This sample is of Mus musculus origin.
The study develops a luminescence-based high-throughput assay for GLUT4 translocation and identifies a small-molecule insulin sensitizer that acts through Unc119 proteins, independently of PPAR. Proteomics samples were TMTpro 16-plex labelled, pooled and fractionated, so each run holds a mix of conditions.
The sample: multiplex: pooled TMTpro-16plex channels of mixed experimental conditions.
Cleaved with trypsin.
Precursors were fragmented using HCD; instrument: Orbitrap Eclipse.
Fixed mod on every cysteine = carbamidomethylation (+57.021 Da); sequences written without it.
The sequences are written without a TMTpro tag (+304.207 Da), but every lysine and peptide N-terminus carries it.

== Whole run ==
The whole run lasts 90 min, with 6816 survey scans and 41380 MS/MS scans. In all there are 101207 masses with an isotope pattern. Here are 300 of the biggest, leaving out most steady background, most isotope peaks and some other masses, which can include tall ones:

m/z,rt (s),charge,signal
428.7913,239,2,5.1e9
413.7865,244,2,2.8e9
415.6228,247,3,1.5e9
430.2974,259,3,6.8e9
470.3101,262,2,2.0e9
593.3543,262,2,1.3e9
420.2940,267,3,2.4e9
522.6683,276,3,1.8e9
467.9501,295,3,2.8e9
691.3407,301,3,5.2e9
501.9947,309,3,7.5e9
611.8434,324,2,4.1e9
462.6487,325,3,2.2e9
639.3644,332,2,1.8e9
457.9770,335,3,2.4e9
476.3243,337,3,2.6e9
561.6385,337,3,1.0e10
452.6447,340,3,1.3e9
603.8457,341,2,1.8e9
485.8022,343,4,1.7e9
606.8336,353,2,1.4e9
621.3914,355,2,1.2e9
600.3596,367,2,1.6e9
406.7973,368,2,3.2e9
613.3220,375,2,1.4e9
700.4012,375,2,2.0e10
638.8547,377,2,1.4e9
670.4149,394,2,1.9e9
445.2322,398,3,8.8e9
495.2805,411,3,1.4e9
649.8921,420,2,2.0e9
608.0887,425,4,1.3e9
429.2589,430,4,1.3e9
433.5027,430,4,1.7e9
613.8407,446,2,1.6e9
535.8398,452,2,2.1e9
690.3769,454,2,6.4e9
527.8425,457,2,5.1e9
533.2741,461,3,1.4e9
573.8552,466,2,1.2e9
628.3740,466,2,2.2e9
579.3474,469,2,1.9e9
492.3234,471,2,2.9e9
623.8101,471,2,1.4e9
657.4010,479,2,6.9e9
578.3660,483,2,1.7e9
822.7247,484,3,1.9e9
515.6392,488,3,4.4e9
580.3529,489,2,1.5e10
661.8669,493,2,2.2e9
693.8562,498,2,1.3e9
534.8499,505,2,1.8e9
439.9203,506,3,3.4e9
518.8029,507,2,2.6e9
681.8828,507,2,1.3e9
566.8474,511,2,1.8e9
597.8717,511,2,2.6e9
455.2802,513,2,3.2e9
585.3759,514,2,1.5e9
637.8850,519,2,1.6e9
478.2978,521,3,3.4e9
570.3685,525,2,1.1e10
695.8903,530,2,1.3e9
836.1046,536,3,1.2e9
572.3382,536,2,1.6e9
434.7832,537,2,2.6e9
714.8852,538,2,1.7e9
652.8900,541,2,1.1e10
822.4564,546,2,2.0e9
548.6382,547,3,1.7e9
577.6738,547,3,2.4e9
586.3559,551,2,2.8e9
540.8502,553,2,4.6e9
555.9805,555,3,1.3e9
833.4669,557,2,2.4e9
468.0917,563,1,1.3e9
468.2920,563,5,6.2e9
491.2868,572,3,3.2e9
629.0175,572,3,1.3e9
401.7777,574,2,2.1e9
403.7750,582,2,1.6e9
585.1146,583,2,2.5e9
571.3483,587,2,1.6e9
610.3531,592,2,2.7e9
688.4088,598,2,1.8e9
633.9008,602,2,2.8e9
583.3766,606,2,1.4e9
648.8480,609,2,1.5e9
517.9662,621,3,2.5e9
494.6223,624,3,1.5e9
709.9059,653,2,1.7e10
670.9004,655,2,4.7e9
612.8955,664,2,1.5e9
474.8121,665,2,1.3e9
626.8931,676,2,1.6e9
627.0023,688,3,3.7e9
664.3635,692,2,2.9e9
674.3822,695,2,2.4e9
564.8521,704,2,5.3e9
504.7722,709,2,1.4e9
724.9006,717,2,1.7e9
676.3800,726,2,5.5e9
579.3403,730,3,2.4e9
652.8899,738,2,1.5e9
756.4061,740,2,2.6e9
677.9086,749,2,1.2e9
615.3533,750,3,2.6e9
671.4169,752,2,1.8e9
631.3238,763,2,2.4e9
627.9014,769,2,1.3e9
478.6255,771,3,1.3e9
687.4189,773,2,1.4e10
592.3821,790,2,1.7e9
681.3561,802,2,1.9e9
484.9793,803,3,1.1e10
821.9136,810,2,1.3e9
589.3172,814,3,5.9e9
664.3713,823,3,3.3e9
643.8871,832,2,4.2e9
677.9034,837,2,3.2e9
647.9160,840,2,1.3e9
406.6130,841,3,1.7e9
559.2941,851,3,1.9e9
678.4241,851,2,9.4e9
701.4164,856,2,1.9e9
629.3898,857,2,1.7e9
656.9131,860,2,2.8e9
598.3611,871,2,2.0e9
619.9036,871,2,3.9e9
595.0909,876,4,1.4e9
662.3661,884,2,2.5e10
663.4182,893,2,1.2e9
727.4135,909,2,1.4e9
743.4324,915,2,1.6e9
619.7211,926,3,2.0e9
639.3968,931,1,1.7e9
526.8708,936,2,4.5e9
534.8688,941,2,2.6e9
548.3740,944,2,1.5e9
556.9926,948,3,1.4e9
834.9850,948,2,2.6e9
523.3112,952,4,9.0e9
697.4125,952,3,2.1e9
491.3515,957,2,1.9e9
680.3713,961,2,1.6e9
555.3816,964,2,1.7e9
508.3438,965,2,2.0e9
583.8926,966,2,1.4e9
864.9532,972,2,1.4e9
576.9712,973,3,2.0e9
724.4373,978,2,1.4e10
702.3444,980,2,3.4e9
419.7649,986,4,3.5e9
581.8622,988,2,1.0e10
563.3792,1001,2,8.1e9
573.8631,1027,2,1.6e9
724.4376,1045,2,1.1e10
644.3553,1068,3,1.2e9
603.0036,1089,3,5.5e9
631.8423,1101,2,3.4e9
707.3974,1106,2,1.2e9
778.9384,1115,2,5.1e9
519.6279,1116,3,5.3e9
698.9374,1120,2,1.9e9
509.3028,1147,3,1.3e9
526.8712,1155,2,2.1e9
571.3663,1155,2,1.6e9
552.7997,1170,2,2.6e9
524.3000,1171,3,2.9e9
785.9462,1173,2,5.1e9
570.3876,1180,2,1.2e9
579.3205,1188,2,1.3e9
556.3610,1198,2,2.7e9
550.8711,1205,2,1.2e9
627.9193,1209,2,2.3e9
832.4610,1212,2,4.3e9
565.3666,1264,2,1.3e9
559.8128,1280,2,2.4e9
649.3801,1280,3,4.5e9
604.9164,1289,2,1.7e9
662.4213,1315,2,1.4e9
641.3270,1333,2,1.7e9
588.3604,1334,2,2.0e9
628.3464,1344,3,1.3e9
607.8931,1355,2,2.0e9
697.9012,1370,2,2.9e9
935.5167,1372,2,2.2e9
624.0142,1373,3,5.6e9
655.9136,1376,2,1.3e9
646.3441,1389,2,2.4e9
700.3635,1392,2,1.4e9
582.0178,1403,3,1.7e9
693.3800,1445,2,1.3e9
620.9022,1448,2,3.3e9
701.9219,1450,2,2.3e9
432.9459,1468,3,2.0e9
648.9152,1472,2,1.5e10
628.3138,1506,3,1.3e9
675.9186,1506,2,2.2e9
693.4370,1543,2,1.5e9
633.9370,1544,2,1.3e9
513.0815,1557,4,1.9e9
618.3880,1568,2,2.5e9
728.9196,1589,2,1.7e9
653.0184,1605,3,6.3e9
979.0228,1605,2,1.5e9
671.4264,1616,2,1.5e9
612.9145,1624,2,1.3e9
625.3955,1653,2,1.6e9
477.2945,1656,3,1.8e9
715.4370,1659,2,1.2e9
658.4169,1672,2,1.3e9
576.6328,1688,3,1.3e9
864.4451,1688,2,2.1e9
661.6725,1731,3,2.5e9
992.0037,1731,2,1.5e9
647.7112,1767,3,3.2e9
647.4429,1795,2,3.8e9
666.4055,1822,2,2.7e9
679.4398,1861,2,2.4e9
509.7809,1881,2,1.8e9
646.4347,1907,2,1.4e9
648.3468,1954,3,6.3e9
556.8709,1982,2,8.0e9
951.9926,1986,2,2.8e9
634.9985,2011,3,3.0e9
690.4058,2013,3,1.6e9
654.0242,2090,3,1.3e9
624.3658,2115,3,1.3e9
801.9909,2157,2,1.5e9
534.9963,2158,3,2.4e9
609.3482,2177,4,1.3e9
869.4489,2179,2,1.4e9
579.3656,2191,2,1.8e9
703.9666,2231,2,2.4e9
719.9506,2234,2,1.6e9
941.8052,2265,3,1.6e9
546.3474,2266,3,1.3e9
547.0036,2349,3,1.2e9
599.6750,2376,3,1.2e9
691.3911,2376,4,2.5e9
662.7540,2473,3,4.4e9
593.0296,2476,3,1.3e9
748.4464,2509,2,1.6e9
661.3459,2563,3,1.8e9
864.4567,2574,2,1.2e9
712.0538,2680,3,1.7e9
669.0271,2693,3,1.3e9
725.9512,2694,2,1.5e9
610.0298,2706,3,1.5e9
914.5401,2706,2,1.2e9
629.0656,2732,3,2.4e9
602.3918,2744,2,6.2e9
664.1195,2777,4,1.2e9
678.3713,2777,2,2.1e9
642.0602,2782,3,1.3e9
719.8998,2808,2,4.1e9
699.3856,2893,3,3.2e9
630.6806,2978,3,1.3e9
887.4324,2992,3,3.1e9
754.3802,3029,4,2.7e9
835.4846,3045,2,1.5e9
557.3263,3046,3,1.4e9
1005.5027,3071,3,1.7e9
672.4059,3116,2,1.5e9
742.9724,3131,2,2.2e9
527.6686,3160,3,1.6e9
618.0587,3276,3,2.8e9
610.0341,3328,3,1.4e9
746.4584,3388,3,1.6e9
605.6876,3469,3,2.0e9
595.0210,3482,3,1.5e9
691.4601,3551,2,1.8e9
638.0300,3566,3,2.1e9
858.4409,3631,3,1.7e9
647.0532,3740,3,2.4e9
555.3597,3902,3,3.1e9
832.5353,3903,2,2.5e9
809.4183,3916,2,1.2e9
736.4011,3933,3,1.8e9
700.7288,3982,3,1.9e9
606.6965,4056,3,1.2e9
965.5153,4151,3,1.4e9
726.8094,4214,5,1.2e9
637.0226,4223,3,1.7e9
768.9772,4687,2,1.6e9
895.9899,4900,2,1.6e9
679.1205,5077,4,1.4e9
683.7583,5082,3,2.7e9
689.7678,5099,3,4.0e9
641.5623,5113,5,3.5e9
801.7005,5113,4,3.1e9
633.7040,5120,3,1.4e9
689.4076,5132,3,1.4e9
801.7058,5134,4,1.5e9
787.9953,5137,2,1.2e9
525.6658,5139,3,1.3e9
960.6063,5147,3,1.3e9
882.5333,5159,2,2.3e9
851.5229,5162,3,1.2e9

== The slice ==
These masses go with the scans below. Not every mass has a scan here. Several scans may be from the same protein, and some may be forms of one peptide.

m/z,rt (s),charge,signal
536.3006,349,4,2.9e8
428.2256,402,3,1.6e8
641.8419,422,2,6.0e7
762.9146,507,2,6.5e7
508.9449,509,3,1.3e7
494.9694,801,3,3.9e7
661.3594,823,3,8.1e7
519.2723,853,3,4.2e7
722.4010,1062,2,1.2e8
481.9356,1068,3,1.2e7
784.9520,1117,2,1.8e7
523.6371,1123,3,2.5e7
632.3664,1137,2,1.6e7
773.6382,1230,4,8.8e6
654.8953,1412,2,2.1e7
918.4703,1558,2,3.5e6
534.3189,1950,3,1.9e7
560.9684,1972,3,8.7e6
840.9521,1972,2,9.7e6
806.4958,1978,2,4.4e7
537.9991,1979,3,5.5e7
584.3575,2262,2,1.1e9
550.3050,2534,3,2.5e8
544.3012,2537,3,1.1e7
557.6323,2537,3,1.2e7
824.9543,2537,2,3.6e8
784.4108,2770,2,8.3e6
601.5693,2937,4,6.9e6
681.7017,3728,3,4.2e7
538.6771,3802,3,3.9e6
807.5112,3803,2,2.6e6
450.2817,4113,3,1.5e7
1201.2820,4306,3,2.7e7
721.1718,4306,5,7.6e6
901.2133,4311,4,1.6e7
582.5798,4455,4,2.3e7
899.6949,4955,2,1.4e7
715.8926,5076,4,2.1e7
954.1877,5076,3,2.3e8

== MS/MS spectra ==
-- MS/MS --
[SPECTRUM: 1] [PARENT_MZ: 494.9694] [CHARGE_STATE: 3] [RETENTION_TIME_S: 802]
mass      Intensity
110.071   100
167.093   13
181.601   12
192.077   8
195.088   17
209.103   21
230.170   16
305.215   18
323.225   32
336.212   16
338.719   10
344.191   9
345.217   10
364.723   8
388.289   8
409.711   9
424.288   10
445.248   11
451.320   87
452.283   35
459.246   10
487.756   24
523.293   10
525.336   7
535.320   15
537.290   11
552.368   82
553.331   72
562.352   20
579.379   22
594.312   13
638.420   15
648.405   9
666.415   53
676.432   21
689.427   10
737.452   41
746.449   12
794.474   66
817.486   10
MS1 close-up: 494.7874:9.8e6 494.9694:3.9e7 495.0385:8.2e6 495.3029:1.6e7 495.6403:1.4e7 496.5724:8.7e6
Top hit: FTLAGHTK
Reliability: 99%
Source protein: WD repeat-containing protein 5 (Wdr5, P61965)
Fragment matches:
110.071 → immonium H
167.093 → int. GH-CO
195.088 → int. GH
305.215 → intact tag
336.212 → y3-H2O++
345.217 → y3++
364.723 → y4-H2O++
424.288 → a1+
451.320 → y1+
452.283 → b1+
525.336 → a2+
535.320 → b2-H2O+
552.368 → y2+
553.331 → b2+
638.420 → a3+
648.405 → b3-H2O+
666.415 → b3+
689.427 → y3+
737.452 → b4+
746.449 → y4+
794.474 → b5+
817.486 → y5+

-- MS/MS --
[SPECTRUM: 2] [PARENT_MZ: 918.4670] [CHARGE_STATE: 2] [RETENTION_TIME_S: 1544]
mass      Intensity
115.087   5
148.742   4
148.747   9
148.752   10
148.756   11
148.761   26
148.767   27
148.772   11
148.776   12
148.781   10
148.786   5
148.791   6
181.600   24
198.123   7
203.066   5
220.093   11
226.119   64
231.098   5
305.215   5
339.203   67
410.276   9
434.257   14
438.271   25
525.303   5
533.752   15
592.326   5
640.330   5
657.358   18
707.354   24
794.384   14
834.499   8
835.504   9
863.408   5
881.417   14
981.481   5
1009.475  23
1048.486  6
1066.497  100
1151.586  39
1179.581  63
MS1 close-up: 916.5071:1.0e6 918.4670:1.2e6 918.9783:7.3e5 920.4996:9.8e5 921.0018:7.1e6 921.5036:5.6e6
Top hit: EGTDSSQGIPQLVSN
Reliability: 99%
Source protein: T-complex protein 1 subunit eta (Cct7, P80313)
Fragment matches:
198.123 → int. PQ-CO
203.066 → y2-NH3+
220.093 → y2+
226.119 → int. PQ
305.215 → intact tag
339.203 → int. IPQ
434.257 → b1+
438.271 → int. PQLV
525.303 → int. PQLVS
592.326 → b3+
640.330 → y6-NH3+
657.358 → y6+
707.354 → b4+
794.384 → b5+
863.408 → b6-H2O+
881.417 → b6+
981.481 → a7+
1009.475 → b7+
1048.486 → b8-H2O+
1066.497 → b8+
1151.586 → a9+
1179.581 → b9+

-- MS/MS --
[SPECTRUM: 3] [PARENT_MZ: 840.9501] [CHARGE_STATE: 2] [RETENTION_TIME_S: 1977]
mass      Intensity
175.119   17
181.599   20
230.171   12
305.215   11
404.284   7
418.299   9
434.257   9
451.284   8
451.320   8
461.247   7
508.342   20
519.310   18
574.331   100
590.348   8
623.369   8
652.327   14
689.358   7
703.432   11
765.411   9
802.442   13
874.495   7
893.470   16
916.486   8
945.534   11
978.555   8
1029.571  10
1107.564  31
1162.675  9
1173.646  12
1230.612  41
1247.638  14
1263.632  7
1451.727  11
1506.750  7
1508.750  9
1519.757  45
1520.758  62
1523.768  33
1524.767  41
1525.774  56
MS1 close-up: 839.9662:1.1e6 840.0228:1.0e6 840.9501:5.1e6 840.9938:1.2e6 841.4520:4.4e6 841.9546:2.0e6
Top hit: EW(+31.99)LQVDLGTQR
Reliability: 90%
Source protein: Lactadherin (Mfge8, P21956)
Fragment matches:
175.119 → y1+
305.215 → intact tag
434.257 → b1+
461.247 → y4+
574.331 → y5+
652.327 → b2+
689.358 → y6+
765.411 → b3+
893.470 → b4+
916.486 → y8+
1029.571 → y9+
1107.564 → b6+
1230.612 → y10-NH3+
1247.638 → y10+

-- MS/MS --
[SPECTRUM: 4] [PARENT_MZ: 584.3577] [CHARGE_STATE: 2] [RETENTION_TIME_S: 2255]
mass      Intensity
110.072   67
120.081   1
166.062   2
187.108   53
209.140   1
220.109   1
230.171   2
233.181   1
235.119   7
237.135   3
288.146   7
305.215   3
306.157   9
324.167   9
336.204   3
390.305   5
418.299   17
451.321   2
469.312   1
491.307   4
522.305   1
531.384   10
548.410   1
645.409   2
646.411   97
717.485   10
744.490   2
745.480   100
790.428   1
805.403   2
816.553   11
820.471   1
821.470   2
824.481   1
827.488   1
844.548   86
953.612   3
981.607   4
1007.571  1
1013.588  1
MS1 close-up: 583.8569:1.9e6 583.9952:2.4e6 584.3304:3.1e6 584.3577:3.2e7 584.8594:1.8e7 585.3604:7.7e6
Top hit: LLDVVHPA
Reliability: 99%
Source protein: T-complex protein 1 subunit eta (Cct7, P80313)
Fragment matches:
110.072 → immonium H
187.108 → y2+
209.140 → int. VH-CO
235.119 → int. HP
237.135 → int. VH
305.215 → intact tag
306.157 → y3-H2O+
324.167 → y3+
336.204 → int. VVH
390.305 → a1+
418.299 → b1+
491.307 → b6++
522.305 → y5+
531.384 → b2+
646.411 → b3+
717.485 → a4+
745.480 → b4+
816.553 → a5+
844.548 → b5+
953.612 → a6+
981.607 → b6+

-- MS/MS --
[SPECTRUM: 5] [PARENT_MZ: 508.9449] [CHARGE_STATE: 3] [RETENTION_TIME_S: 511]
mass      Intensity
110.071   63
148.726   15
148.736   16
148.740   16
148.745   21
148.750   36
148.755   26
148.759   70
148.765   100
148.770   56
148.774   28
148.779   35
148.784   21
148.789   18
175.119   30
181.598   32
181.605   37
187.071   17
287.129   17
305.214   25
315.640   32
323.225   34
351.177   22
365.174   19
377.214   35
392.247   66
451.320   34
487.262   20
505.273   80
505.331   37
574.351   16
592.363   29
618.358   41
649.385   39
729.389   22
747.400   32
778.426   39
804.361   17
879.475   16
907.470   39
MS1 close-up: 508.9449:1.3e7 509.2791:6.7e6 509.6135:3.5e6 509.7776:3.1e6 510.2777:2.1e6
Top hit: SLSGEELQTTR
Reliability: 99%
Source protein: Protein FAM114A2 (Fam114a2, Q8VE88)
Fragment matches:
175.119 → y1+
305.214 → intact tag
377.214 → y3+
392.247 → b1+
487.262 → y4-H2O+
505.273 → y4+
505.331 → b2+
574.351 → b3-H2O+
592.363 → b3+
618.358 → y5+
649.385 → b4+
729.389 → y6-H2O+
747.400 → y6+
778.426 → b5+
879.475 → a6+
907.470 → b6+

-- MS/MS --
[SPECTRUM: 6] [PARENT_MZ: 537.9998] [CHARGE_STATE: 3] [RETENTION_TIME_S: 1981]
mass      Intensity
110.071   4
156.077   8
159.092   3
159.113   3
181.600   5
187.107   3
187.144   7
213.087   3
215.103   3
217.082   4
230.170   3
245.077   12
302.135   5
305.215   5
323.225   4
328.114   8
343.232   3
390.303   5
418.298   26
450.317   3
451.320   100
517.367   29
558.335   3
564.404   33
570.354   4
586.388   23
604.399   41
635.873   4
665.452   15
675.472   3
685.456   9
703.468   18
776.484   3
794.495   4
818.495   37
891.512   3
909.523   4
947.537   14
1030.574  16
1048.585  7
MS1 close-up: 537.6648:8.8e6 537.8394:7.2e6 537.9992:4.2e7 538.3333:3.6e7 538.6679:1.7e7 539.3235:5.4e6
Top hit: IVSVDETIK
Reliability: 99%
Source protein: T-complex protein 1 subunit eta (Cct7, P80313)
Fragment matches:
159.113 → int. VS-CO
187.107 → int. VS
215.103 → int. VD
217.082 → int. DE-CO
245.077 → int. DE
302.135 → int. SVD
305.215 → intact tag
390.303 → a1+
418.298 → b1+
451.320 → y1+
517.367 → b2+
564.404 → y2+
586.388 → b3-H2O+
604.399 → b3+
665.452 → y3+
675.472 → a4+
685.456 → b4-H2O+
703.468 → b4+
776.484 → y4-H2O+
794.495 → y4+
818.495 → b5+
891.512 → y5-H2O+
909.523 → y5+
947.537 → b6+
1030.574 → b7-H2O+
1048.585 → b7+

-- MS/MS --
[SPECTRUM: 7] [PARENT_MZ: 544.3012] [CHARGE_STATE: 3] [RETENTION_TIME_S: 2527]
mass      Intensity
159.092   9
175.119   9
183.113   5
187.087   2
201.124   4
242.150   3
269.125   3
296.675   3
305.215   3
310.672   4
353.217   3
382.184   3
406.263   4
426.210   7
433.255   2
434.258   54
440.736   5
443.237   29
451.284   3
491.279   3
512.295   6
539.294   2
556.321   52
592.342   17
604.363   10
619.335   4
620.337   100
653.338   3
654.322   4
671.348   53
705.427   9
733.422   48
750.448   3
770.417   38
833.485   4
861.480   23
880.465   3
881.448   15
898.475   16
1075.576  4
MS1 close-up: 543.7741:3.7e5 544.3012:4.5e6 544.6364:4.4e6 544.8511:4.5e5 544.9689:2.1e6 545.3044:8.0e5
Top hit: EWLQVDLGT(-18.01)QR
Reliability: 85%
Source protein: Lactadherin (Mfge8, P21956)
Fragment matches:
159.092 → immonium W
175.119 → y1+
242.150 → int. LQ
269.125 → int. GT(-18.01)Q
305.215 → intact tag
406.263 → a1+
426.210 → y4-NH3+
434.258 → b1+
440.736 → y8-H2O++
443.237 → y4+
539.294 → y5-NH3+
556.321 → y5+
592.342 → a2+
620.337 → b2+
653.338 → y6-H2O+
654.322 → y6-NH3+
671.348 → y6+
705.427 → a3+
733.422 → b3+
770.417 → y7+
833.485 → a4+
861.480 → b4+
880.465 → y8-H2O+
881.448 → y8-NH3+
898.475 → y8+
1075.576 → b6+

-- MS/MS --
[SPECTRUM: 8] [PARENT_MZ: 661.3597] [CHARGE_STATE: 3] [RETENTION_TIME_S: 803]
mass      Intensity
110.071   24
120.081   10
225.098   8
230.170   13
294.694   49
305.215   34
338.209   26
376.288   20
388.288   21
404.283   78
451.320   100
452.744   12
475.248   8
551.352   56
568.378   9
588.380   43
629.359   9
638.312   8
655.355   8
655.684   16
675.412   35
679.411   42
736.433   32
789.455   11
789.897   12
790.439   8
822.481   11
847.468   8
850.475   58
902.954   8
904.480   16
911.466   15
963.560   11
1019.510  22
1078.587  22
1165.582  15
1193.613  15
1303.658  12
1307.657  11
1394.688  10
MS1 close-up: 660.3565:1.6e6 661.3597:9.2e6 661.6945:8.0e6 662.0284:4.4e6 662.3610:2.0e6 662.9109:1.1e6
Top hit: VFQGNLDN(+0.98)NSHK
Reliability: 70%
Not ruled out: VFQGNLDNN(+0.98)SHK (25%)
The site of the modification is ambiguous.
Source protein: Lactadherin (Mfge8, P21956)
Fragment matches (first sequence):
110.071 → immonium H
120.081 → immonium F
225.098 → int. SH
294.694 → y2++
305.215 → intact tag
338.209 → y3++
376.288 → a1+
404.283 → b1+
451.320 → y1+
452.744 → y5++
551.352 → b2+
588.380 → y2+
655.355 → precursor-H2O+++
655.684 → precursor-NH3+++
675.412 → y3+
679.411 → b3+
736.433 → b4+
789.455 → y4+
789.897 → y11++
822.481 → a5+
850.475 → b5+
904.480 → y5+
963.560 → b6+
1019.510 → y6+
1078.587 → b7+
1193.613 → b8+
1303.658 → y9+
1307.657 → b9+
1394.688 → b10+

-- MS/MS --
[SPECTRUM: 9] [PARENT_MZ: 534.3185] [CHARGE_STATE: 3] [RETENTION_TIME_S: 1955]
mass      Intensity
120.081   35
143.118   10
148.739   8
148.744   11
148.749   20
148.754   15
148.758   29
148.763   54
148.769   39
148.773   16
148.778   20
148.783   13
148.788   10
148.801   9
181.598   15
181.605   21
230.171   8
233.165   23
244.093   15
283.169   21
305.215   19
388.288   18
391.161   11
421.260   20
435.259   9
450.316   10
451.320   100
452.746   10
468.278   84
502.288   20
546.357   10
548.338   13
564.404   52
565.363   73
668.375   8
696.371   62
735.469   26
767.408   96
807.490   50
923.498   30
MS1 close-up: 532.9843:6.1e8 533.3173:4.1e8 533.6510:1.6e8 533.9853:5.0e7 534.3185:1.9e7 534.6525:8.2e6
Top hit: YPMAVGLNK
Reliability: 99%
Source protein: Large ribosomal subunit protein eL36 (Rpl36, P47964)
Fragment matches:
305.215 → intact tag
451.320 → y1+
468.278 → b1+
548.338 → y2-NH3+
565.363 → y2+
668.375 → a3+
696.371 → b3+
735.469 → y4+
767.408 → b4+
923.498 → b6+

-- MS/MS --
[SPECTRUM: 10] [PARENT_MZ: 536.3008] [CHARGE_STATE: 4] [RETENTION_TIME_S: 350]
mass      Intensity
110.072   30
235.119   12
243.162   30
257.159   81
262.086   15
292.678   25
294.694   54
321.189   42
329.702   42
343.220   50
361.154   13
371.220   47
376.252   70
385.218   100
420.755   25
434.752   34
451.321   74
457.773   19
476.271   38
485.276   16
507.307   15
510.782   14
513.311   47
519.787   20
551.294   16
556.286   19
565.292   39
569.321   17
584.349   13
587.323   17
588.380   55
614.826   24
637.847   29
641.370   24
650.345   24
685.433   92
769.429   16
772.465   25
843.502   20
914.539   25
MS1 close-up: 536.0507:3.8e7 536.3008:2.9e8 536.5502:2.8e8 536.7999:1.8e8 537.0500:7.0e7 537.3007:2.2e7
Top hit: AHAGQVTCVAASPHK
Reliability: 99%
Source protein: Methylosome protein WDR77 (Wdr77, Q99J09)
Fragment matches:
110.072 → immonium H
235.119 → int. PH
257.159 → b2++
262.086 → int. TC
292.678 → b3++
294.694 → y2++
321.189 → b4++
343.220 → y3++
361.154 → int. VTC
376.252 → b1+
385.218 → b5++
434.752 → b6++
451.321 → y1+
457.773 → y6++
476.271 → b7-H2O++
485.276 → b7++
507.307 → y7++
513.311 → b2+
556.286 → b8-H2O++
565.292 → b8++
584.349 → b3+
587.323 → y8++
588.380 → y2+
614.826 → b9++
637.847 → y9++
641.370 → b4+
650.345 → b10++
685.433 → y3+
769.429 → b5+
772.465 → y4+
843.502 → y5+
914.539 → y6+

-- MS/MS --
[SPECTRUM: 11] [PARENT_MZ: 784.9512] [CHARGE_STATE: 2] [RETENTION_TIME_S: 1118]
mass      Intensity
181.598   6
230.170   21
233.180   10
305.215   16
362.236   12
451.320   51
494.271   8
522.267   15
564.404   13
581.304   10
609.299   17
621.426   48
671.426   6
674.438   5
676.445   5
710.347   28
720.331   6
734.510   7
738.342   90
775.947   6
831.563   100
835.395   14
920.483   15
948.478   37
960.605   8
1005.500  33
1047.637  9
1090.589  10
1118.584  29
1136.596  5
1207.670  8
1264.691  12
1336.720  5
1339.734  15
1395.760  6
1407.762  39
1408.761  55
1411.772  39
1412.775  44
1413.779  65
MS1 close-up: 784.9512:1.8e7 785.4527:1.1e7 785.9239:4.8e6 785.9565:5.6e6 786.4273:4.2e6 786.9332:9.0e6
Top hit: GCSEPLGLK
Reliability: 99%
Source protein: Lactadherin (Mfge8, P21956)
Fragment matches:
305.215 → intact tag
362.236 → b1+
451.320 → y1+
494.271 → a2+
522.267 → b2+
564.404 → y2+
581.304 → a3+
609.299 → b3+
621.426 → y3+
710.347 → a4+
720.331 → b4-H2O+
734.510 → y4+
738.342 → b4+
775.947 → precursor-H2O++
831.563 → y5+
835.395 → b5+
920.483 → a6+
948.478 → b6+
960.605 → y6+
1005.500 → b7+
1047.637 → y7+
1090.589 → a8+
1118.584 → b8+
1207.670 → y8+

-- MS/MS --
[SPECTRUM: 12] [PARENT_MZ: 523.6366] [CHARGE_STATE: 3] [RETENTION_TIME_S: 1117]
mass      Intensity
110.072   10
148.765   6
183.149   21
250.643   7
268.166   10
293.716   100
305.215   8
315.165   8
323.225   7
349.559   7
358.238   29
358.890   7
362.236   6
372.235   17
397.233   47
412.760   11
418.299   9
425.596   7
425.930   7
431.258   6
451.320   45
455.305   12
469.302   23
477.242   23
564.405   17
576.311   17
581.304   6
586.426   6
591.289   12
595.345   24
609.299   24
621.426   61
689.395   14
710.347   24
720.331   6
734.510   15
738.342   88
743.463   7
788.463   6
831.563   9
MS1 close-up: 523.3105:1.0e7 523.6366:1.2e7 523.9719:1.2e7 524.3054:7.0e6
The same neutral mass as scan 11, in a different charge state and at about the same time. The peaks in common include scan 11's b1+, b3+, b4+, y1+, y2+, y3+, y4+ and y5+.
Top hit: GCSEPLGLK
Reliability: 99%
Source protein: Lactadherin (Mfge8, P21956)
Fragment matches:
268.166 → int. PLG
305.215 → intact tag
362.236 → b1+
451.320 → y1+
564.405 → y2+
581.304 → a3+
591.289 → b3-H2O+
609.299 → b3+
621.426 → y3+
710.347 → a4+
720.331 → b4-H2O+
734.510 → y4+
738.342 → b4+
831.563 → y5+

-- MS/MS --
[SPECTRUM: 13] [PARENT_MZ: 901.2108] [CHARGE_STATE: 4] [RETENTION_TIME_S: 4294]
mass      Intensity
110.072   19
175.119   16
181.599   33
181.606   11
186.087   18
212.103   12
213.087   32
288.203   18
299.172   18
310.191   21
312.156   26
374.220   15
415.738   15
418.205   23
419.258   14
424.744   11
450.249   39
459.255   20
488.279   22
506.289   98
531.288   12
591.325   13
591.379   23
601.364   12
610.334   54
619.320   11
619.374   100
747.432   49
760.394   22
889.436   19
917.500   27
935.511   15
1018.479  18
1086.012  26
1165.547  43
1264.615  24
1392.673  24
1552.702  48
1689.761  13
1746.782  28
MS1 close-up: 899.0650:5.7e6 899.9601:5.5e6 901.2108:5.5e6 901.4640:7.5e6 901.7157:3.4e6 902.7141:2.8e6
Top hit: GGSIQTSVNALVPDVLGHCQVFEETQIGGER
Reliability: 99%
Source protein: T-complex protein 1 subunit eta (Cct7, P80313)
Fragment matches:
110.072 → immonium H
175.119 → y1+
186.087 → int. NA
213.087 → int. PD
299.172 → int. NAL
312.156 → int. VPD
418.205 → y4+
419.258 → b2+
488.279 → b3-H2O+
506.289 → b3+
531.288 → y5+
591.379 → a4+
601.364 → b4-H2O+
619.320 → int. PDVLGH
619.374 → b4+
747.432 → b5+
760.394 → y7+
889.436 → y8+
917.500 → b7-H2O+
935.511 → b7+
1018.479 → y9+
1086.012 → y19++
1165.547 → y10+
1264.615 → y11+
1392.673 → y12+
1552.702 → y13+
1689.761 → y14+
1746.782 → y15+

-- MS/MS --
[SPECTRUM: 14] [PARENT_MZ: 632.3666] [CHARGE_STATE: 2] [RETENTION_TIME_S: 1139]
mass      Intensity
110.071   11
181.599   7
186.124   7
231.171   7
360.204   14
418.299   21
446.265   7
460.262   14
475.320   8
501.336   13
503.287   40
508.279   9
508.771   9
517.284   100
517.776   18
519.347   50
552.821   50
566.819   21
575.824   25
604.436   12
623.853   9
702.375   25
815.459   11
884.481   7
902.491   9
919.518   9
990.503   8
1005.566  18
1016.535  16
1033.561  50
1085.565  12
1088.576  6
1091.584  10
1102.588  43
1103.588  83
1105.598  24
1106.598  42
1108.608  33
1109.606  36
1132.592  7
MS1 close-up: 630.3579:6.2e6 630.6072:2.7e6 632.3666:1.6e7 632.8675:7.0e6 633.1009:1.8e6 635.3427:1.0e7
Top hit: REELSNVL
Reliability: 45%
Source protein: Large ribosomal subunit protein eL36 (Rpl36, P47964), if the peptide is right
Fragment matches:
231.171 → y2+
460.262 → b5++
508.279 → b6-H2O++
508.771 → b6-NH3++
517.284 → b6++
566.819 → b7++
623.853 → precursor-NH3++
702.375 → b3-NH3+
815.459 → b4-NH3+
902.491 → b5-NH3+
919.518 → b5+
1005.566 → a6+
1016.535 → b6-NH3+
1033.561 → b6+

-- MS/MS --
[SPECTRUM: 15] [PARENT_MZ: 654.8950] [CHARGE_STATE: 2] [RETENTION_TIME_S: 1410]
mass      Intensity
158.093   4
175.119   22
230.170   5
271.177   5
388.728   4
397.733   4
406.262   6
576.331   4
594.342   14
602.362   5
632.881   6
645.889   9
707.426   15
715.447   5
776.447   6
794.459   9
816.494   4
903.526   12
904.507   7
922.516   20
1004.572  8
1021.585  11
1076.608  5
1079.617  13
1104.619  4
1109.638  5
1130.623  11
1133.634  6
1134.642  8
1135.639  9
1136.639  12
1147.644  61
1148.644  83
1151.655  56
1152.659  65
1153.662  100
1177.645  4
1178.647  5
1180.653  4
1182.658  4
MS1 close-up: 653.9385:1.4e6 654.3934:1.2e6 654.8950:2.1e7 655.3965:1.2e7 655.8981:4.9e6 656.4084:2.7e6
Top hit: TSTLSQVLR
Reliability: 99%
Source protein: Protein FAM114A2 (Fam114a2, Q8VE88)
Fragment matches:
158.093 → y1-NH3+
175.119 → y1+
271.177 → y2-NH3+
406.262 → b1+
576.331 → b3-H2O+
594.342 → b3+
602.362 → y5+
645.889 → precursor-H2O++
707.426 → b4+
715.447 → y6+
776.447 → b5-H2O+
794.459 → b5+
816.494 → y7+
903.526 → y8+
904.507 → b6-H2O+
922.516 → b6+
1021.585 → b7+

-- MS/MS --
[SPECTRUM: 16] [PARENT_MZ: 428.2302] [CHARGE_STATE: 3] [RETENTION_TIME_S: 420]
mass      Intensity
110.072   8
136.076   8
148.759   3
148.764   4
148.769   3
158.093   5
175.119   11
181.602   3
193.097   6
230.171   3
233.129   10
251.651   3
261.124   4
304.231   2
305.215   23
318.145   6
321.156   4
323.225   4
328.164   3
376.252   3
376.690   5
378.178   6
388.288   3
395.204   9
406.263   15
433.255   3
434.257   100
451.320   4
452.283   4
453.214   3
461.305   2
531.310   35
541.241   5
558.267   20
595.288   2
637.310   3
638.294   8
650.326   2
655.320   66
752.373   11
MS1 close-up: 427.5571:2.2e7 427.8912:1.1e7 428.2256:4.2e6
Top hit: EPPPYGYR
Reliability: 99%
Source protein: SNW domain-containing protein 1 (Snw1, Q9CSN1)
Fragment matches:
136.076 → immonium Y
158.093 → y1-NH3+
175.119 → y1+
233.129 → int. PY-CO
261.124 → int. PY
305.215 → intact tag
318.145 → int. PYG
321.156 → y2-NH3+
328.164 → y5++
376.690 → y6++
378.178 → y3-NH3+
395.204 → y3+
406.263 → a1+
434.257 → b1+
531.310 → b2+
541.241 → y4-NH3+
558.267 → y4+
638.294 → y5-NH3+
655.320 → y5+
752.373 → y6+

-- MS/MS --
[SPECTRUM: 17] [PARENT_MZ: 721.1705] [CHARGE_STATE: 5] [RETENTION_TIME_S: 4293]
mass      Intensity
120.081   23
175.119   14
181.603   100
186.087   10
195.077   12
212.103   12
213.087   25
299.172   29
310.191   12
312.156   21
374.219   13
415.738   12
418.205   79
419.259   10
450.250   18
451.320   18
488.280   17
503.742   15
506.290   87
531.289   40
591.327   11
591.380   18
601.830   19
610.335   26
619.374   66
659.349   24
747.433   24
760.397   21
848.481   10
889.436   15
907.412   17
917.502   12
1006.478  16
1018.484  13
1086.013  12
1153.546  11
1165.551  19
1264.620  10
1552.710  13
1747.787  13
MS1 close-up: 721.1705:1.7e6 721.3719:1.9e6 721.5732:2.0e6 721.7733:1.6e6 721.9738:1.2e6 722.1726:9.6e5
Same neutral mass as scan 13, in a different charge state and at about the same time. Shared peaks include scan 13's y5+, y7+, y8+, y9+, y10+, y11+, y13+ and y19++.
Top hit: GGSIQTSVNALVPDVLGHCQVFEETQIGGER
Reliability: 99%
Source protein: T-complex protein 1 subunit eta (Cct7, P80313)
Fragment matches:
120.081 → immonium F
175.119 → y1+
186.087 → int. NA
213.087 → int. PD
299.172 → int. NAL
312.156 → int. VPD
418.205 → y4+
419.259 → b2+
488.280 → b3-H2O+
506.290 → b3+
531.289 → y5+
591.380 → a4+
619.374 → b4+
659.349 → y6+
747.433 → b5+
760.397 → y7+
848.481 → b6+
889.436 → y8+
917.502 → b7-H2O+
1018.484 → y9+
1086.013 → y19++
1165.551 → y10+
1264.620 → y11+
1552.710 → y13+

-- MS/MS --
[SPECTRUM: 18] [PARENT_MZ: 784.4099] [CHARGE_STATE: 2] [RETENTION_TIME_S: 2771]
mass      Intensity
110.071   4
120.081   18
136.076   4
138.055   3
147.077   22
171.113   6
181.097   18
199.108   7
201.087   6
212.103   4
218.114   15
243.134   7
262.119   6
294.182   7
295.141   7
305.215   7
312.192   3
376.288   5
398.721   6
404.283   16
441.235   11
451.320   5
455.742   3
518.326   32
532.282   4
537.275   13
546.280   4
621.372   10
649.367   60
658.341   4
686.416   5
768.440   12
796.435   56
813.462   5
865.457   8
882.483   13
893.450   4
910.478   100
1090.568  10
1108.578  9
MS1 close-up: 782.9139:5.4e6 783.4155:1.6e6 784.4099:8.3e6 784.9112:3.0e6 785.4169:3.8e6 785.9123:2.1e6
Top hit: VNMFNPTLEAQ
Reliability: 99%
Source protein: Lactadherin (Mfge8, P21956)
Fragment matches:
120.081 → immonium F
147.077 → y1+
171.113 → int. PT-CO
181.097 → int. PT-H2O
199.108 → int. PT
201.087 → y2-NH3+
212.103 → int. NP
218.114 → y2+
243.134 → int. LE
262.119 → int. FN
294.182 → int. PTL-H2O
305.215 → intact tag
312.192 → int. PTL
376.288 → a1+
404.283 → b1+
441.235 → int. PTLE
518.326 → b2+
621.372 → a3+
649.367 → b3+
658.341 → y6+
768.440 → a4+
796.435 → b4+
882.483 → a5+
893.450 → b5-NH3+
910.478 → b5+
1090.568 → b7-H2O+
1108.578 → b7+

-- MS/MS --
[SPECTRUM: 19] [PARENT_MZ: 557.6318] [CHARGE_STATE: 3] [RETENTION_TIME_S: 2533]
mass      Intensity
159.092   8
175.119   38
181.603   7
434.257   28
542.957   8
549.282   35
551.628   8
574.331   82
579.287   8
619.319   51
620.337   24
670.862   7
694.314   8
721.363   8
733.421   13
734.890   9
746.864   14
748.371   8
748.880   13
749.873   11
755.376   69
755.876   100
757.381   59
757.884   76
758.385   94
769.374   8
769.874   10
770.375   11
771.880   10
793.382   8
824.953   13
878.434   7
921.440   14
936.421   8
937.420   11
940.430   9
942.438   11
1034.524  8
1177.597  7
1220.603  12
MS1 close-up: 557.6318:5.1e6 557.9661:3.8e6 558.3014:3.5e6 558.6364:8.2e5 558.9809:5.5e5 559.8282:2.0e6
Compared with scan 3, this peptide measures about 10.01 Da lighter. The peaks in common include that scan's b1+, y1+ and y5+.
Top hit: EWLQVDLGTQR + a sodium ion in place of a proton (+21.982 Da) (site open)
Reliability: 90%
Source protein: Lactadherin (Mfge8, P21956)
Fragment matches:
159.092 → immonium W
175.119 → y1+
434.257 → b1+
551.628 → precursor-H2O+++
574.331 → y5+
619.319 → y10++
620.337 → b2+
694.314 → y6-NH3+
733.421 → b3+
793.382 → y7-NH3+
921.440 → y8-NH3+
1034.524 → y9-NH3+
1220.603 → y10-NH3+

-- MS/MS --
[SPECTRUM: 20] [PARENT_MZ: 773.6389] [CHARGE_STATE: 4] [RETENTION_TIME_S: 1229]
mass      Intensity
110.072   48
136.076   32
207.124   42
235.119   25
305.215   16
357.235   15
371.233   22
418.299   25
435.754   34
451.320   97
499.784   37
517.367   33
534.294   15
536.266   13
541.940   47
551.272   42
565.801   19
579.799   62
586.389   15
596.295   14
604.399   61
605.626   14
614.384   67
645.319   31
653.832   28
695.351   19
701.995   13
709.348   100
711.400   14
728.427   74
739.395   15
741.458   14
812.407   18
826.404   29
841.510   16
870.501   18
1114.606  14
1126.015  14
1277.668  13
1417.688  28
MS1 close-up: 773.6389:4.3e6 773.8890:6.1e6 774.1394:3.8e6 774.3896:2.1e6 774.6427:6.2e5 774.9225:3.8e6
Top hit: LVSHEQCMQPHYYGSEINYK
Reliability: 99%
Source protein: Urokinase-type plasminogen activator (Plau, P06869)
Fragment matches:
110.072 → immonium H
136.076 → immonium Y
207.124 → int. PH-CO
235.119 → int. PH
305.215 → intact tag
371.233 → b4++
418.299 → b1+
435.754 → b5++
451.320 → y1+
499.784 → b6++
517.367 → b2+
551.272 → b11+++
579.799 → b7++
586.389 → b3-H2O+
604.399 → b3+
605.626 → b12+++
614.384 → y2+
645.319 → b8++
709.348 → b9++
711.400 → y3-NH3+
728.427 → y3+
741.458 → b4+
826.404 → b11++
841.510 → y4+
870.501 → b5+
1114.606 → y7+
1126.015 → b16++
1277.668 → y8+
1417.688 → b9+

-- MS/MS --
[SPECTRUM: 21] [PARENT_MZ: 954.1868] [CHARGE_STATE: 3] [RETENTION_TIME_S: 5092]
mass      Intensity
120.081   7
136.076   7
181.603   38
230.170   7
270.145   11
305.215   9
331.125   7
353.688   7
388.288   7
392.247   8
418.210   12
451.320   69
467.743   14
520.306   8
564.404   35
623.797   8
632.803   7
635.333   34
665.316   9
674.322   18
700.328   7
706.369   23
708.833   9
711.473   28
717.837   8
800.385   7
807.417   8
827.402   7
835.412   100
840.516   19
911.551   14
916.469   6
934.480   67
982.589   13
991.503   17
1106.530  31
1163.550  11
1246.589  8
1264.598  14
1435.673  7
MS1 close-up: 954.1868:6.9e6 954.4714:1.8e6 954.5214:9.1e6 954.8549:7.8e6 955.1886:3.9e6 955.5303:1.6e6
Top hit: SQDAEVGDGTTSVTLLAAEFLK
Reliability: 99%
Source protein: T-complex protein 1 subunit eta (Cct7, P80313)
Fragment matches:
120.081 → immonium F
305.215 → intact tag
331.125 → int. GDGT
392.247 → b1+
451.320 → y1+
520.306 → b2+
564.404 → y2+
635.333 → b3+
706.369 → b4+
711.473 → y3+
807.417 → a5+
835.412 → b5+
840.516 → y4+
911.551 → y5+
916.469 → b6-H2O+
934.480 → b6+
982.589 → y6+
991.503 → b7+
1106.530 → b8+
1163.550 → b9+
1246.589 → b10-H2O+
1264.598 → b10+

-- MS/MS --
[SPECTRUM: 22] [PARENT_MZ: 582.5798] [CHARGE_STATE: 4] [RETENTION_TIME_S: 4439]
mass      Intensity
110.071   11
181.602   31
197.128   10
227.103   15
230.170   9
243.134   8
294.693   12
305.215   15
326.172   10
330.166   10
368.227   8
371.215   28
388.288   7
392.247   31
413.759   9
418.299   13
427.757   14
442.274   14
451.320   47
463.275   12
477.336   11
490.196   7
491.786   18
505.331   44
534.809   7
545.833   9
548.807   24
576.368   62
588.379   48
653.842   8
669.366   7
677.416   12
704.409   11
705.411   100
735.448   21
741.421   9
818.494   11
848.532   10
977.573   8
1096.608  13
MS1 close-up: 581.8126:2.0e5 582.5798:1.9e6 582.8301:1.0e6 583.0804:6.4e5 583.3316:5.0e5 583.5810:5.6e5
Top hit: SLAELTACSIELFHK
Reliability: 99%
Source protein: Protein FAM114A2 (Fam114a2, Q8VE88)
Fragment matches:
110.071 → immonium H
243.134 → int. EL
294.693 → y2++
305.215 → intact tag
330.166 → int. SIE
368.227 → y3++
392.247 → b1+
451.320 → y1+
477.336 → a2+
490.196 → int. CSIE
505.331 → b2+
545.833 → y6++
576.368 → b3+
588.379 → y2+
669.366 → y8++
677.416 → a4+
705.411 → b4+
735.448 → y3+
818.494 → b5+
848.532 → y4+
977.573 → y5+

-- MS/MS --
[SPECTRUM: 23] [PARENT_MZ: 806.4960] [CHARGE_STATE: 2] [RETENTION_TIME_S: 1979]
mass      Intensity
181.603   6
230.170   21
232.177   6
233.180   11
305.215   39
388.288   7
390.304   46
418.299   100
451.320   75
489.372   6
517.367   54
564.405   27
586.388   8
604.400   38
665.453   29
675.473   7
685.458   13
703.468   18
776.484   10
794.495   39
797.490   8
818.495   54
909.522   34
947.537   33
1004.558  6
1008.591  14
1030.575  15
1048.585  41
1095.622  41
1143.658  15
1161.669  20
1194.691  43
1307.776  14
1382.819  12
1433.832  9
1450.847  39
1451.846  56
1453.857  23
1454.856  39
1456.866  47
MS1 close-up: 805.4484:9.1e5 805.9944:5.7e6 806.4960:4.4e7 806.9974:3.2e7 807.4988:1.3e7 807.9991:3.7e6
The same neutral mass as scan 6, at another charge and at about the same time. Shared peaks include that scan's b5+, b6+, b7+, y1+, y2+, y3+, y4+ and y5+.
Top hit: IVSVDETIK
Reliability: 99%
Source protein: T-complex protein 1 subunit eta (Cct7, P80313)
Fragment matches:
305.215 → intact tag
390.304 → a1+
418.299 → b1+
451.320 → y1+
489.372 → a2+
517.367 → b2+
564.405 → y2+
586.388 → b3-H2O+
604.400 → b3+
665.453 → y3+
675.473 → a4+
685.458 → b4-H2O+
703.468 → b4+
776.484 → y4-H2O+
794.495 → y4+
797.490 → precursor-H2O++
818.495 → b5+
909.522 → y5+
947.537 → b6+
1008.591 → y6+
1030.575 → b7-H2O+
1048.585 → b7+
1095.622 → y7+
1143.658 → b8-H2O+
1161.669 → b8+
1194.691 → y8+

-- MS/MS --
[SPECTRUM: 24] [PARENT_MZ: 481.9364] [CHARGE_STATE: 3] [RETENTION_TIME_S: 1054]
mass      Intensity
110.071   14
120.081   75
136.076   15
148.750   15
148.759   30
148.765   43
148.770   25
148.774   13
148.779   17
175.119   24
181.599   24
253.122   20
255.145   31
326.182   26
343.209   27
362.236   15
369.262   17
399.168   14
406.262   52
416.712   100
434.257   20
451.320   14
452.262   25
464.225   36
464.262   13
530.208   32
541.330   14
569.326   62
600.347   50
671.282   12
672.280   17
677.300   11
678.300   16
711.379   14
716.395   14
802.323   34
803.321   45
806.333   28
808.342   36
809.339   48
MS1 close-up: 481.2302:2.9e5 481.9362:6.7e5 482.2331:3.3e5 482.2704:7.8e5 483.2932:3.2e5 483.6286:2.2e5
Top hit: TYFQGSLPAR
Reliability: 99%
Source protein: 2-iminobutanoate/2-iminopropanoate deaminase (Rida, P52760)
Fragment matches:
120.081 → immonium F
136.076 → immonium Y
175.119 → y1+
326.182 → y3-NH3+
343.209 → y3+
406.262 → b1+
541.330 → a2+
569.326 → b2+
600.347 → y6+
711.379 → y7-NH3+
716.395 → b3+

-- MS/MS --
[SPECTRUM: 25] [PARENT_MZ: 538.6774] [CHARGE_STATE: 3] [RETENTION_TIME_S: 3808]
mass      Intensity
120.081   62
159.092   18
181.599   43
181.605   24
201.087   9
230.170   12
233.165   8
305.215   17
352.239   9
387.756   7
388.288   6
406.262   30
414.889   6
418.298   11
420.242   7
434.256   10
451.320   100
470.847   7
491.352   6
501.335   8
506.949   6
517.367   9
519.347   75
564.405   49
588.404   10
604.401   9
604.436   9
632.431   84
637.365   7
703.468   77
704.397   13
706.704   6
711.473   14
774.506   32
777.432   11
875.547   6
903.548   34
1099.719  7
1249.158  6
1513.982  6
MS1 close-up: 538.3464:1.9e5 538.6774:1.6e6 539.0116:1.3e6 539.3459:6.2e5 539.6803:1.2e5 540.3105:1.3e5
Relative to scan 21, this peptide measures about 1246.53 Da lighter. Recurring here: scan 21's y1+, y2+ and y3+.
Top hit: TLLAAEFLK
Reliability: 99%
Source protein: T-complex protein 1 subunit eta (Cct7, P80313)
Fragment matches:
120.081 → immonium F
201.087 → int. AE
305.215 → intact tag
406.262 → b1+
451.320 → y1+
491.352 → a2+
501.335 → b2-H2O+
519.347 → b2+
564.405 → y2+
604.436 → a3+
632.431 → b3+
703.468 → b4+
711.473 → y3+
774.506 → b5+
903.548 → b6+

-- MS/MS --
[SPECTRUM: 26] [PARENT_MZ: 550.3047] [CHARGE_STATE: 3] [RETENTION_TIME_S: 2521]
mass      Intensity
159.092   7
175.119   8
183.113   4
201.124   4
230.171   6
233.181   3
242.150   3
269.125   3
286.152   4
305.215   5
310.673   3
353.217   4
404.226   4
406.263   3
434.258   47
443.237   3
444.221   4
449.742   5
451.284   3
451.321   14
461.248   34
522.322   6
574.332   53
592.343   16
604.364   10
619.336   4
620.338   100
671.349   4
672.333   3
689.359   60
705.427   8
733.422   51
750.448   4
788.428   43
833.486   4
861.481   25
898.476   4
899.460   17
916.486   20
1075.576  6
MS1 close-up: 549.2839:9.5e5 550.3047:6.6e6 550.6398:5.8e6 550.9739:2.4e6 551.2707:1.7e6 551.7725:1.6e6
Against scan 7, this peptide measures about 18.01 Da heavier. Shared peaks include scan 7's b1+, b2+, b3+, b4+, b6+ and y1+. Moved by the same mass: scan 7's y4+ to 461.248, y5+ to 574.332, y6+ to 689.359, y7+ to 788.428, y8+ to 916.486.
Top hit: EWLQVDLGTQR
Reliability: 99%
Source protein: Lactadherin (Mfge8, P21956)
Fragment matches:
159.092 → immonium W
175.119 → y1+
242.150 → int. LQ
286.152 → y2-NH3+
305.215 → intact tag
404.226 → y3+
406.263 → a1+
434.258 → b1+
443.237 → y4-H2O+
444.221 → y4-NH3+
449.742 → y8-H2O++
461.248 → y4+
574.332 → y5+
592.343 → a2+
620.338 → b2+
671.349 → y6-H2O+
672.333 → y6-NH3+
689.359 → y6+
705.427 → a3+
733.422 → b3+
788.428 → y7+
833.486 → a4+
861.481 → b4+
898.476 → y8-H2O+
899.460 → y8-NH3+
916.486 → y8+
1075.576 → b6+

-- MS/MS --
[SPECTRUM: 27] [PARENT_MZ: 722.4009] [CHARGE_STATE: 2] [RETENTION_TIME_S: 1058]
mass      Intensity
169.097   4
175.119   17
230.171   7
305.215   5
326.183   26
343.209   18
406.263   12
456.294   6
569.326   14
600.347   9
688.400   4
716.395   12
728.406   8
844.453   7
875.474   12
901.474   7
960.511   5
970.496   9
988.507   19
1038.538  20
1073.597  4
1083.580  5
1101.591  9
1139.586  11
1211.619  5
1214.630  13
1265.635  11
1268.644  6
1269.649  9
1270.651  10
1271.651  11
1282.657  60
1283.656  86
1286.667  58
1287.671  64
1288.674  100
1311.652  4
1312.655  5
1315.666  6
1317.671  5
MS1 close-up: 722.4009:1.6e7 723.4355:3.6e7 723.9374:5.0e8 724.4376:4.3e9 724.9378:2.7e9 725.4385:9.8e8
The same neutral mass as scan 24, at another charge and at about the same time. Shared peaks include that scan's b1+, b2+, b3+, y1+, y3+ and y6+.
Top hit: TYFQGSLPAR
Reliability: 99%
Source protein: 2-iminobutanoate/2-iminopropanoate deaminase (Rida, P52760)
Fragment matches:
175.119 → y1+
305.215 → intact tag
326.183 → y3-NH3+
343.209 → y3+
406.263 → b1+
456.294 → y4+
569.326 → b2+
600.347 → y6+
688.400 → a3+
716.395 → b3+
728.406 → y7+
844.453 → b4+
875.474 → y8+
901.474 → b5+
960.511 → a6+
970.496 → b6-H2O+
988.507 → b6+
1038.538 → y9+
1073.597 → a7+
1083.580 → b7-H2O+
1101.591 → b7+

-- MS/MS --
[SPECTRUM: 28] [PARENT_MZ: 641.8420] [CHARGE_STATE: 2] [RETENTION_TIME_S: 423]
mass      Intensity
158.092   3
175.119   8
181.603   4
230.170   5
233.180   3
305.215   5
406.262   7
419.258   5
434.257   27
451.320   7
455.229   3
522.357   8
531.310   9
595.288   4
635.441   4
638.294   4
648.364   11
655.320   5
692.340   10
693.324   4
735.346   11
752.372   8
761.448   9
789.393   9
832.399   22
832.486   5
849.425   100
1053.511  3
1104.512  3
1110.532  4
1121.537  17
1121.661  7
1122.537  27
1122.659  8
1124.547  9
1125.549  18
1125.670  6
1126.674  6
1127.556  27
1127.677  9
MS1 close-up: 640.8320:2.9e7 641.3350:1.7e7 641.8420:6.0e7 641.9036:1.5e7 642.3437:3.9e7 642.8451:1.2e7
Same neutral mass as scan 16, in a different charge state and at about the same time. Shared peaks include scan 16's b1+, b2+, y1+, y5+ and y6+.
Top hit: EPPPYGYR
Reliability: 95%
Source protein: SNW domain-containing protein 1 (Snw1, Q9CSN1)
Fragment matches:
158.092 → y1-NH3+
175.119 → y1+
305.215 → intact tag
406.262 → a1+
434.257 → b1+
455.229 → int. PPPY
531.310 → b2+
638.294 → y5-NH3+
655.320 → y5+
735.346 → y6-NH3+
752.372 → y6+
832.399 → y7-NH3+
849.425 → y7+

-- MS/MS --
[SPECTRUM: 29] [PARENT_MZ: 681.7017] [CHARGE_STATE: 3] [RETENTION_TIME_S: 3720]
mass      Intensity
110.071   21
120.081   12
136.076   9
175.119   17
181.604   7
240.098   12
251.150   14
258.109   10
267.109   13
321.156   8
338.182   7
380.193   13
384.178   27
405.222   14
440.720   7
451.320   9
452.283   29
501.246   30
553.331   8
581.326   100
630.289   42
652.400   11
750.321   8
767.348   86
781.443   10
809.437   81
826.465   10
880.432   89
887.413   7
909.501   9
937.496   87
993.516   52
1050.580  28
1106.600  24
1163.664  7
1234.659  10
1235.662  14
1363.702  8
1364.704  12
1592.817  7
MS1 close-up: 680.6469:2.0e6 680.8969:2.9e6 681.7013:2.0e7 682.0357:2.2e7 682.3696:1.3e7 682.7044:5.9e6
Top hit: FEVEQLILHEYYR
Reliability: 99%
Source protein: Urokinase-type plasminogen activator (Plau, P06869)
Fragment matches:
110.071 → immonium H
120.081 → immonium F
136.076 → immonium Y
175.119 → y1+
240.098 → int. EQ-H2O
251.150 → int. LH
258.109 → int. EQ
267.109 → int. HE
321.156 → y2-NH3+
338.182 → y2+
380.193 → int. LHE
384.178 → y5++
440.720 → y6++
452.283 → b1+
501.246 → y3+
553.331 → a2+
581.326 → b2+
630.289 → y4+
652.400 → a3+
750.321 → y5-NH3+
767.348 → y5+
781.443 → a4+
809.437 → b4+
880.432 → y6+
909.501 → a5+
937.496 → b5+
993.516 → y7+
1050.580 → b6+
1106.600 → y8+
1163.664 → b7+
1234.659 → y9+
1235.662 → y9+ isotope
1363.702 → y10+
1364.704 → y10+ isotope

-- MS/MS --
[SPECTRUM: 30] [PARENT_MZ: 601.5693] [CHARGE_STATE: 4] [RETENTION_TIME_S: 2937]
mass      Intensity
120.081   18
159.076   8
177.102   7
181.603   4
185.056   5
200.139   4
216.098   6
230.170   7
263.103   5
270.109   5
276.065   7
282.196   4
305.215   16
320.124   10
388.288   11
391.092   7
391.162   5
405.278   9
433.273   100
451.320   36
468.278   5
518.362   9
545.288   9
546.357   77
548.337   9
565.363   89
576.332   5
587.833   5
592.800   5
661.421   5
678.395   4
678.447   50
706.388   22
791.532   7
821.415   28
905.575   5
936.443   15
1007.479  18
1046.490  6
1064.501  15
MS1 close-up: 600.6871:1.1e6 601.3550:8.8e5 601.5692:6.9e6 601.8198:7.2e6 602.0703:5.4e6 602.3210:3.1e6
Top hit: QLCDN(+0.98)AGFDATNILNK
Reliability: 99%
Source protein: T-complex protein 1 subunit eta (Cct7, P80313)
Fragment matches:
120.081 → immonium F
216.098 → int. TN
263.103 → int. FD
276.065 → int. CD
305.215 → intact tag
320.124 → int. GFD
391.092 → int. CDN(+0.98)
391.162 → int. N(+0.98)AGF
405.278 → a1+
433.273 → b1+
451.320 → y1+
518.362 → a2+
546.357 → b2+
548.337 → y2-NH3+
565.363 → y2+
661.421 → y3-NH3+
678.395 → a3+
678.447 → y3+
706.388 → b3+
791.532 → y4+
821.415 → b4+
905.575 → y5+
936.443 → b5+
1007.479 → b6+
1046.490 → b7-H2O+
1064.501 → b7+

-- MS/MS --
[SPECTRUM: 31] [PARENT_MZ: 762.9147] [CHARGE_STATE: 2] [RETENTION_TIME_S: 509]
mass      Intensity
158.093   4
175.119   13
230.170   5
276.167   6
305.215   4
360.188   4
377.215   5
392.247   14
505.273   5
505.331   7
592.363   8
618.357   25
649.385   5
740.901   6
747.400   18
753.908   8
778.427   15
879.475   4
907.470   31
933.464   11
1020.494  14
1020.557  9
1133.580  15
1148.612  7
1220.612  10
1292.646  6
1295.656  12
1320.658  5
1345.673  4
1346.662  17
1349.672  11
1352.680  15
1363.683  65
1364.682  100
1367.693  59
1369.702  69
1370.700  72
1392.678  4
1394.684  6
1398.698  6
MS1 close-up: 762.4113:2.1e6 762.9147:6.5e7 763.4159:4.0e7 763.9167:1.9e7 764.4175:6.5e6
Same neutral mass as scan 5, at another charge and at about the same time. Recurring here: scan 5's b4+, b5+, b6+, y1+, y3+, y4+, y5+ and y6+.
Top hit: SLSGEELQTTR
Reliability: 99%
Source protein: Protein FAM114A2 (Fam114a2, Q8VE88)
Fragment matches:
158.093 → y1-NH3+
175.119 → y1+
276.167 → y2+
305.215 → intact tag
360.188 → y3-NH3+
377.215 → y3+
392.247 → b1+
505.273 → y4+
505.331 → b2+
592.363 → b3+
618.357 → y5+
649.385 → b4+
747.400 → y6+
753.908 → precursor-H2O++
778.427 → b5+
879.475 → a6+
907.470 → b6+
933.464 → y8+
1020.494 → y9+
1020.557 → b7+
1133.580 → y10+
1148.612 → b8+

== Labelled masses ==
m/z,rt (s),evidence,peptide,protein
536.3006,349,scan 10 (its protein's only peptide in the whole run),AHAGQVTCVAASPHK,Wdr77 (rests on one peptide)
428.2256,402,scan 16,EPPPYGYR,Snw1
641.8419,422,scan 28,EPPPYGYR,Snw1
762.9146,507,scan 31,SLSGEELQTTR,Fam114a2
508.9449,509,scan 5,SLSGEELQTTR,Fam114a2
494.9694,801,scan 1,FTLAGHTK,Wdr5
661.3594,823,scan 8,VFQGNLDN(+0.98)NSHK (site uncertain),Mfge8
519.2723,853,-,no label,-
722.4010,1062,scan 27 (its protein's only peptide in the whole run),TYFQGSLPAR,Rida (rests on one peptide)
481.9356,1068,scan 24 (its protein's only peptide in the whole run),TYFQGSLPAR,Rida (rests on one peptide)
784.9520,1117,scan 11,GCSEPLGLK,Mfge8
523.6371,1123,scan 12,GCSEPLGLK,Mfge8
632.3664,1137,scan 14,REELSNVL (only a guess),"Rpl36, if the peptide is right"
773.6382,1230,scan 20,LVSHEQCMQPHYYGSEINYK,Plau
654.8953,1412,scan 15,TSTLSQVLR,Fam114a2
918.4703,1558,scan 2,EGTDSSQGIPQLVSN,Cct7
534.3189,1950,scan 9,YPMAVGLNK,Rpl36
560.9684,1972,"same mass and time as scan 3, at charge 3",EW(+31.99)LQVDLGTQR,Mfge8
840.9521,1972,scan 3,EW(+31.99)LQVDLGTQR,Mfge8
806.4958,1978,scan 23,IVSVDETIK,Cct7
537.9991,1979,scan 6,IVSVDETIK,Cct7
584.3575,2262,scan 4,LLDVVHPA,Cct7
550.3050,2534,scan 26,EWLQVDLGTQR,Mfge8
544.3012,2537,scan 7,EWLQVDLGT(-18.01)QR,Mfge8
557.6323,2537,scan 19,"EWLQVDLGTQR, carrying a sodium ion in place of a proton (+21.982 Da) at an undetermined site",Mfge8
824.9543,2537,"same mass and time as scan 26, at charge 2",EWLQVDLGTQR,Mfge8
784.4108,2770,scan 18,VNMFNPTLEAQ,Mfge8
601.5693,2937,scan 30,QLCDN(+0.98)AGFDATNILNK,Cct7
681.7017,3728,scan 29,FEVEQLILHEYYR,Plau
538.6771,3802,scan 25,TLLAAEFLK,Cct7
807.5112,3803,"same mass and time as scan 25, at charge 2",TLLAAEFLK,Cct7
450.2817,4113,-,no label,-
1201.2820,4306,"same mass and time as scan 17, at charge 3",GGSIQTSVNALVPDVLGHCQVFEETQIGGER,Cct7
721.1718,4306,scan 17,GGSIQTSVNALVPDVLGHCQVFEETQIGGER,Cct7
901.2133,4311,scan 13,GGSIQTSVNALVPDVLGHCQVFEETQIGGER,Cct7
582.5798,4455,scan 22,SLAELTACSIELFHK,Fam114a2
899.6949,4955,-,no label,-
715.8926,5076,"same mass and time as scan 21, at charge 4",SQDAEVGDGTTSVTLLAAEFLK,Cct7
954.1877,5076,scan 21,SQDAEVGDGTTSVTLLAAEFLK,Cct7

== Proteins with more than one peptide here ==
- Scans 2, 4, 6, 13, 17, 21, 23, 25 and 30: 7 peptides of T-complex protein 1 subunit eta (Cct7, P80313). These scans cover residues 11-25, 68-75, 85-106, 327-357, 448-463 and 513-521 of its 544 residues.
- Scans 3, 7, 8, 11, 12, 18, 19 and 26: 4 peptides of Lactadherin (Mfge8, P21956). These scans cover residues 271-281, 307-315, 365-375 and 419-430 of its 463 residues.
- Scans 5, 15, 22 and 31: 3 peptides of Protein FAM114A2 (Fam114a2, Q8VE88). These scans cover residues 201-209, 266-276 and 377-391 of its 497 residues.
- Scans 20 and 29: 2 peptides of Urokinase-type plasminogen activator (Plau, P06869). These scans cover residues 256-268 and 341-360 of its 433 residues.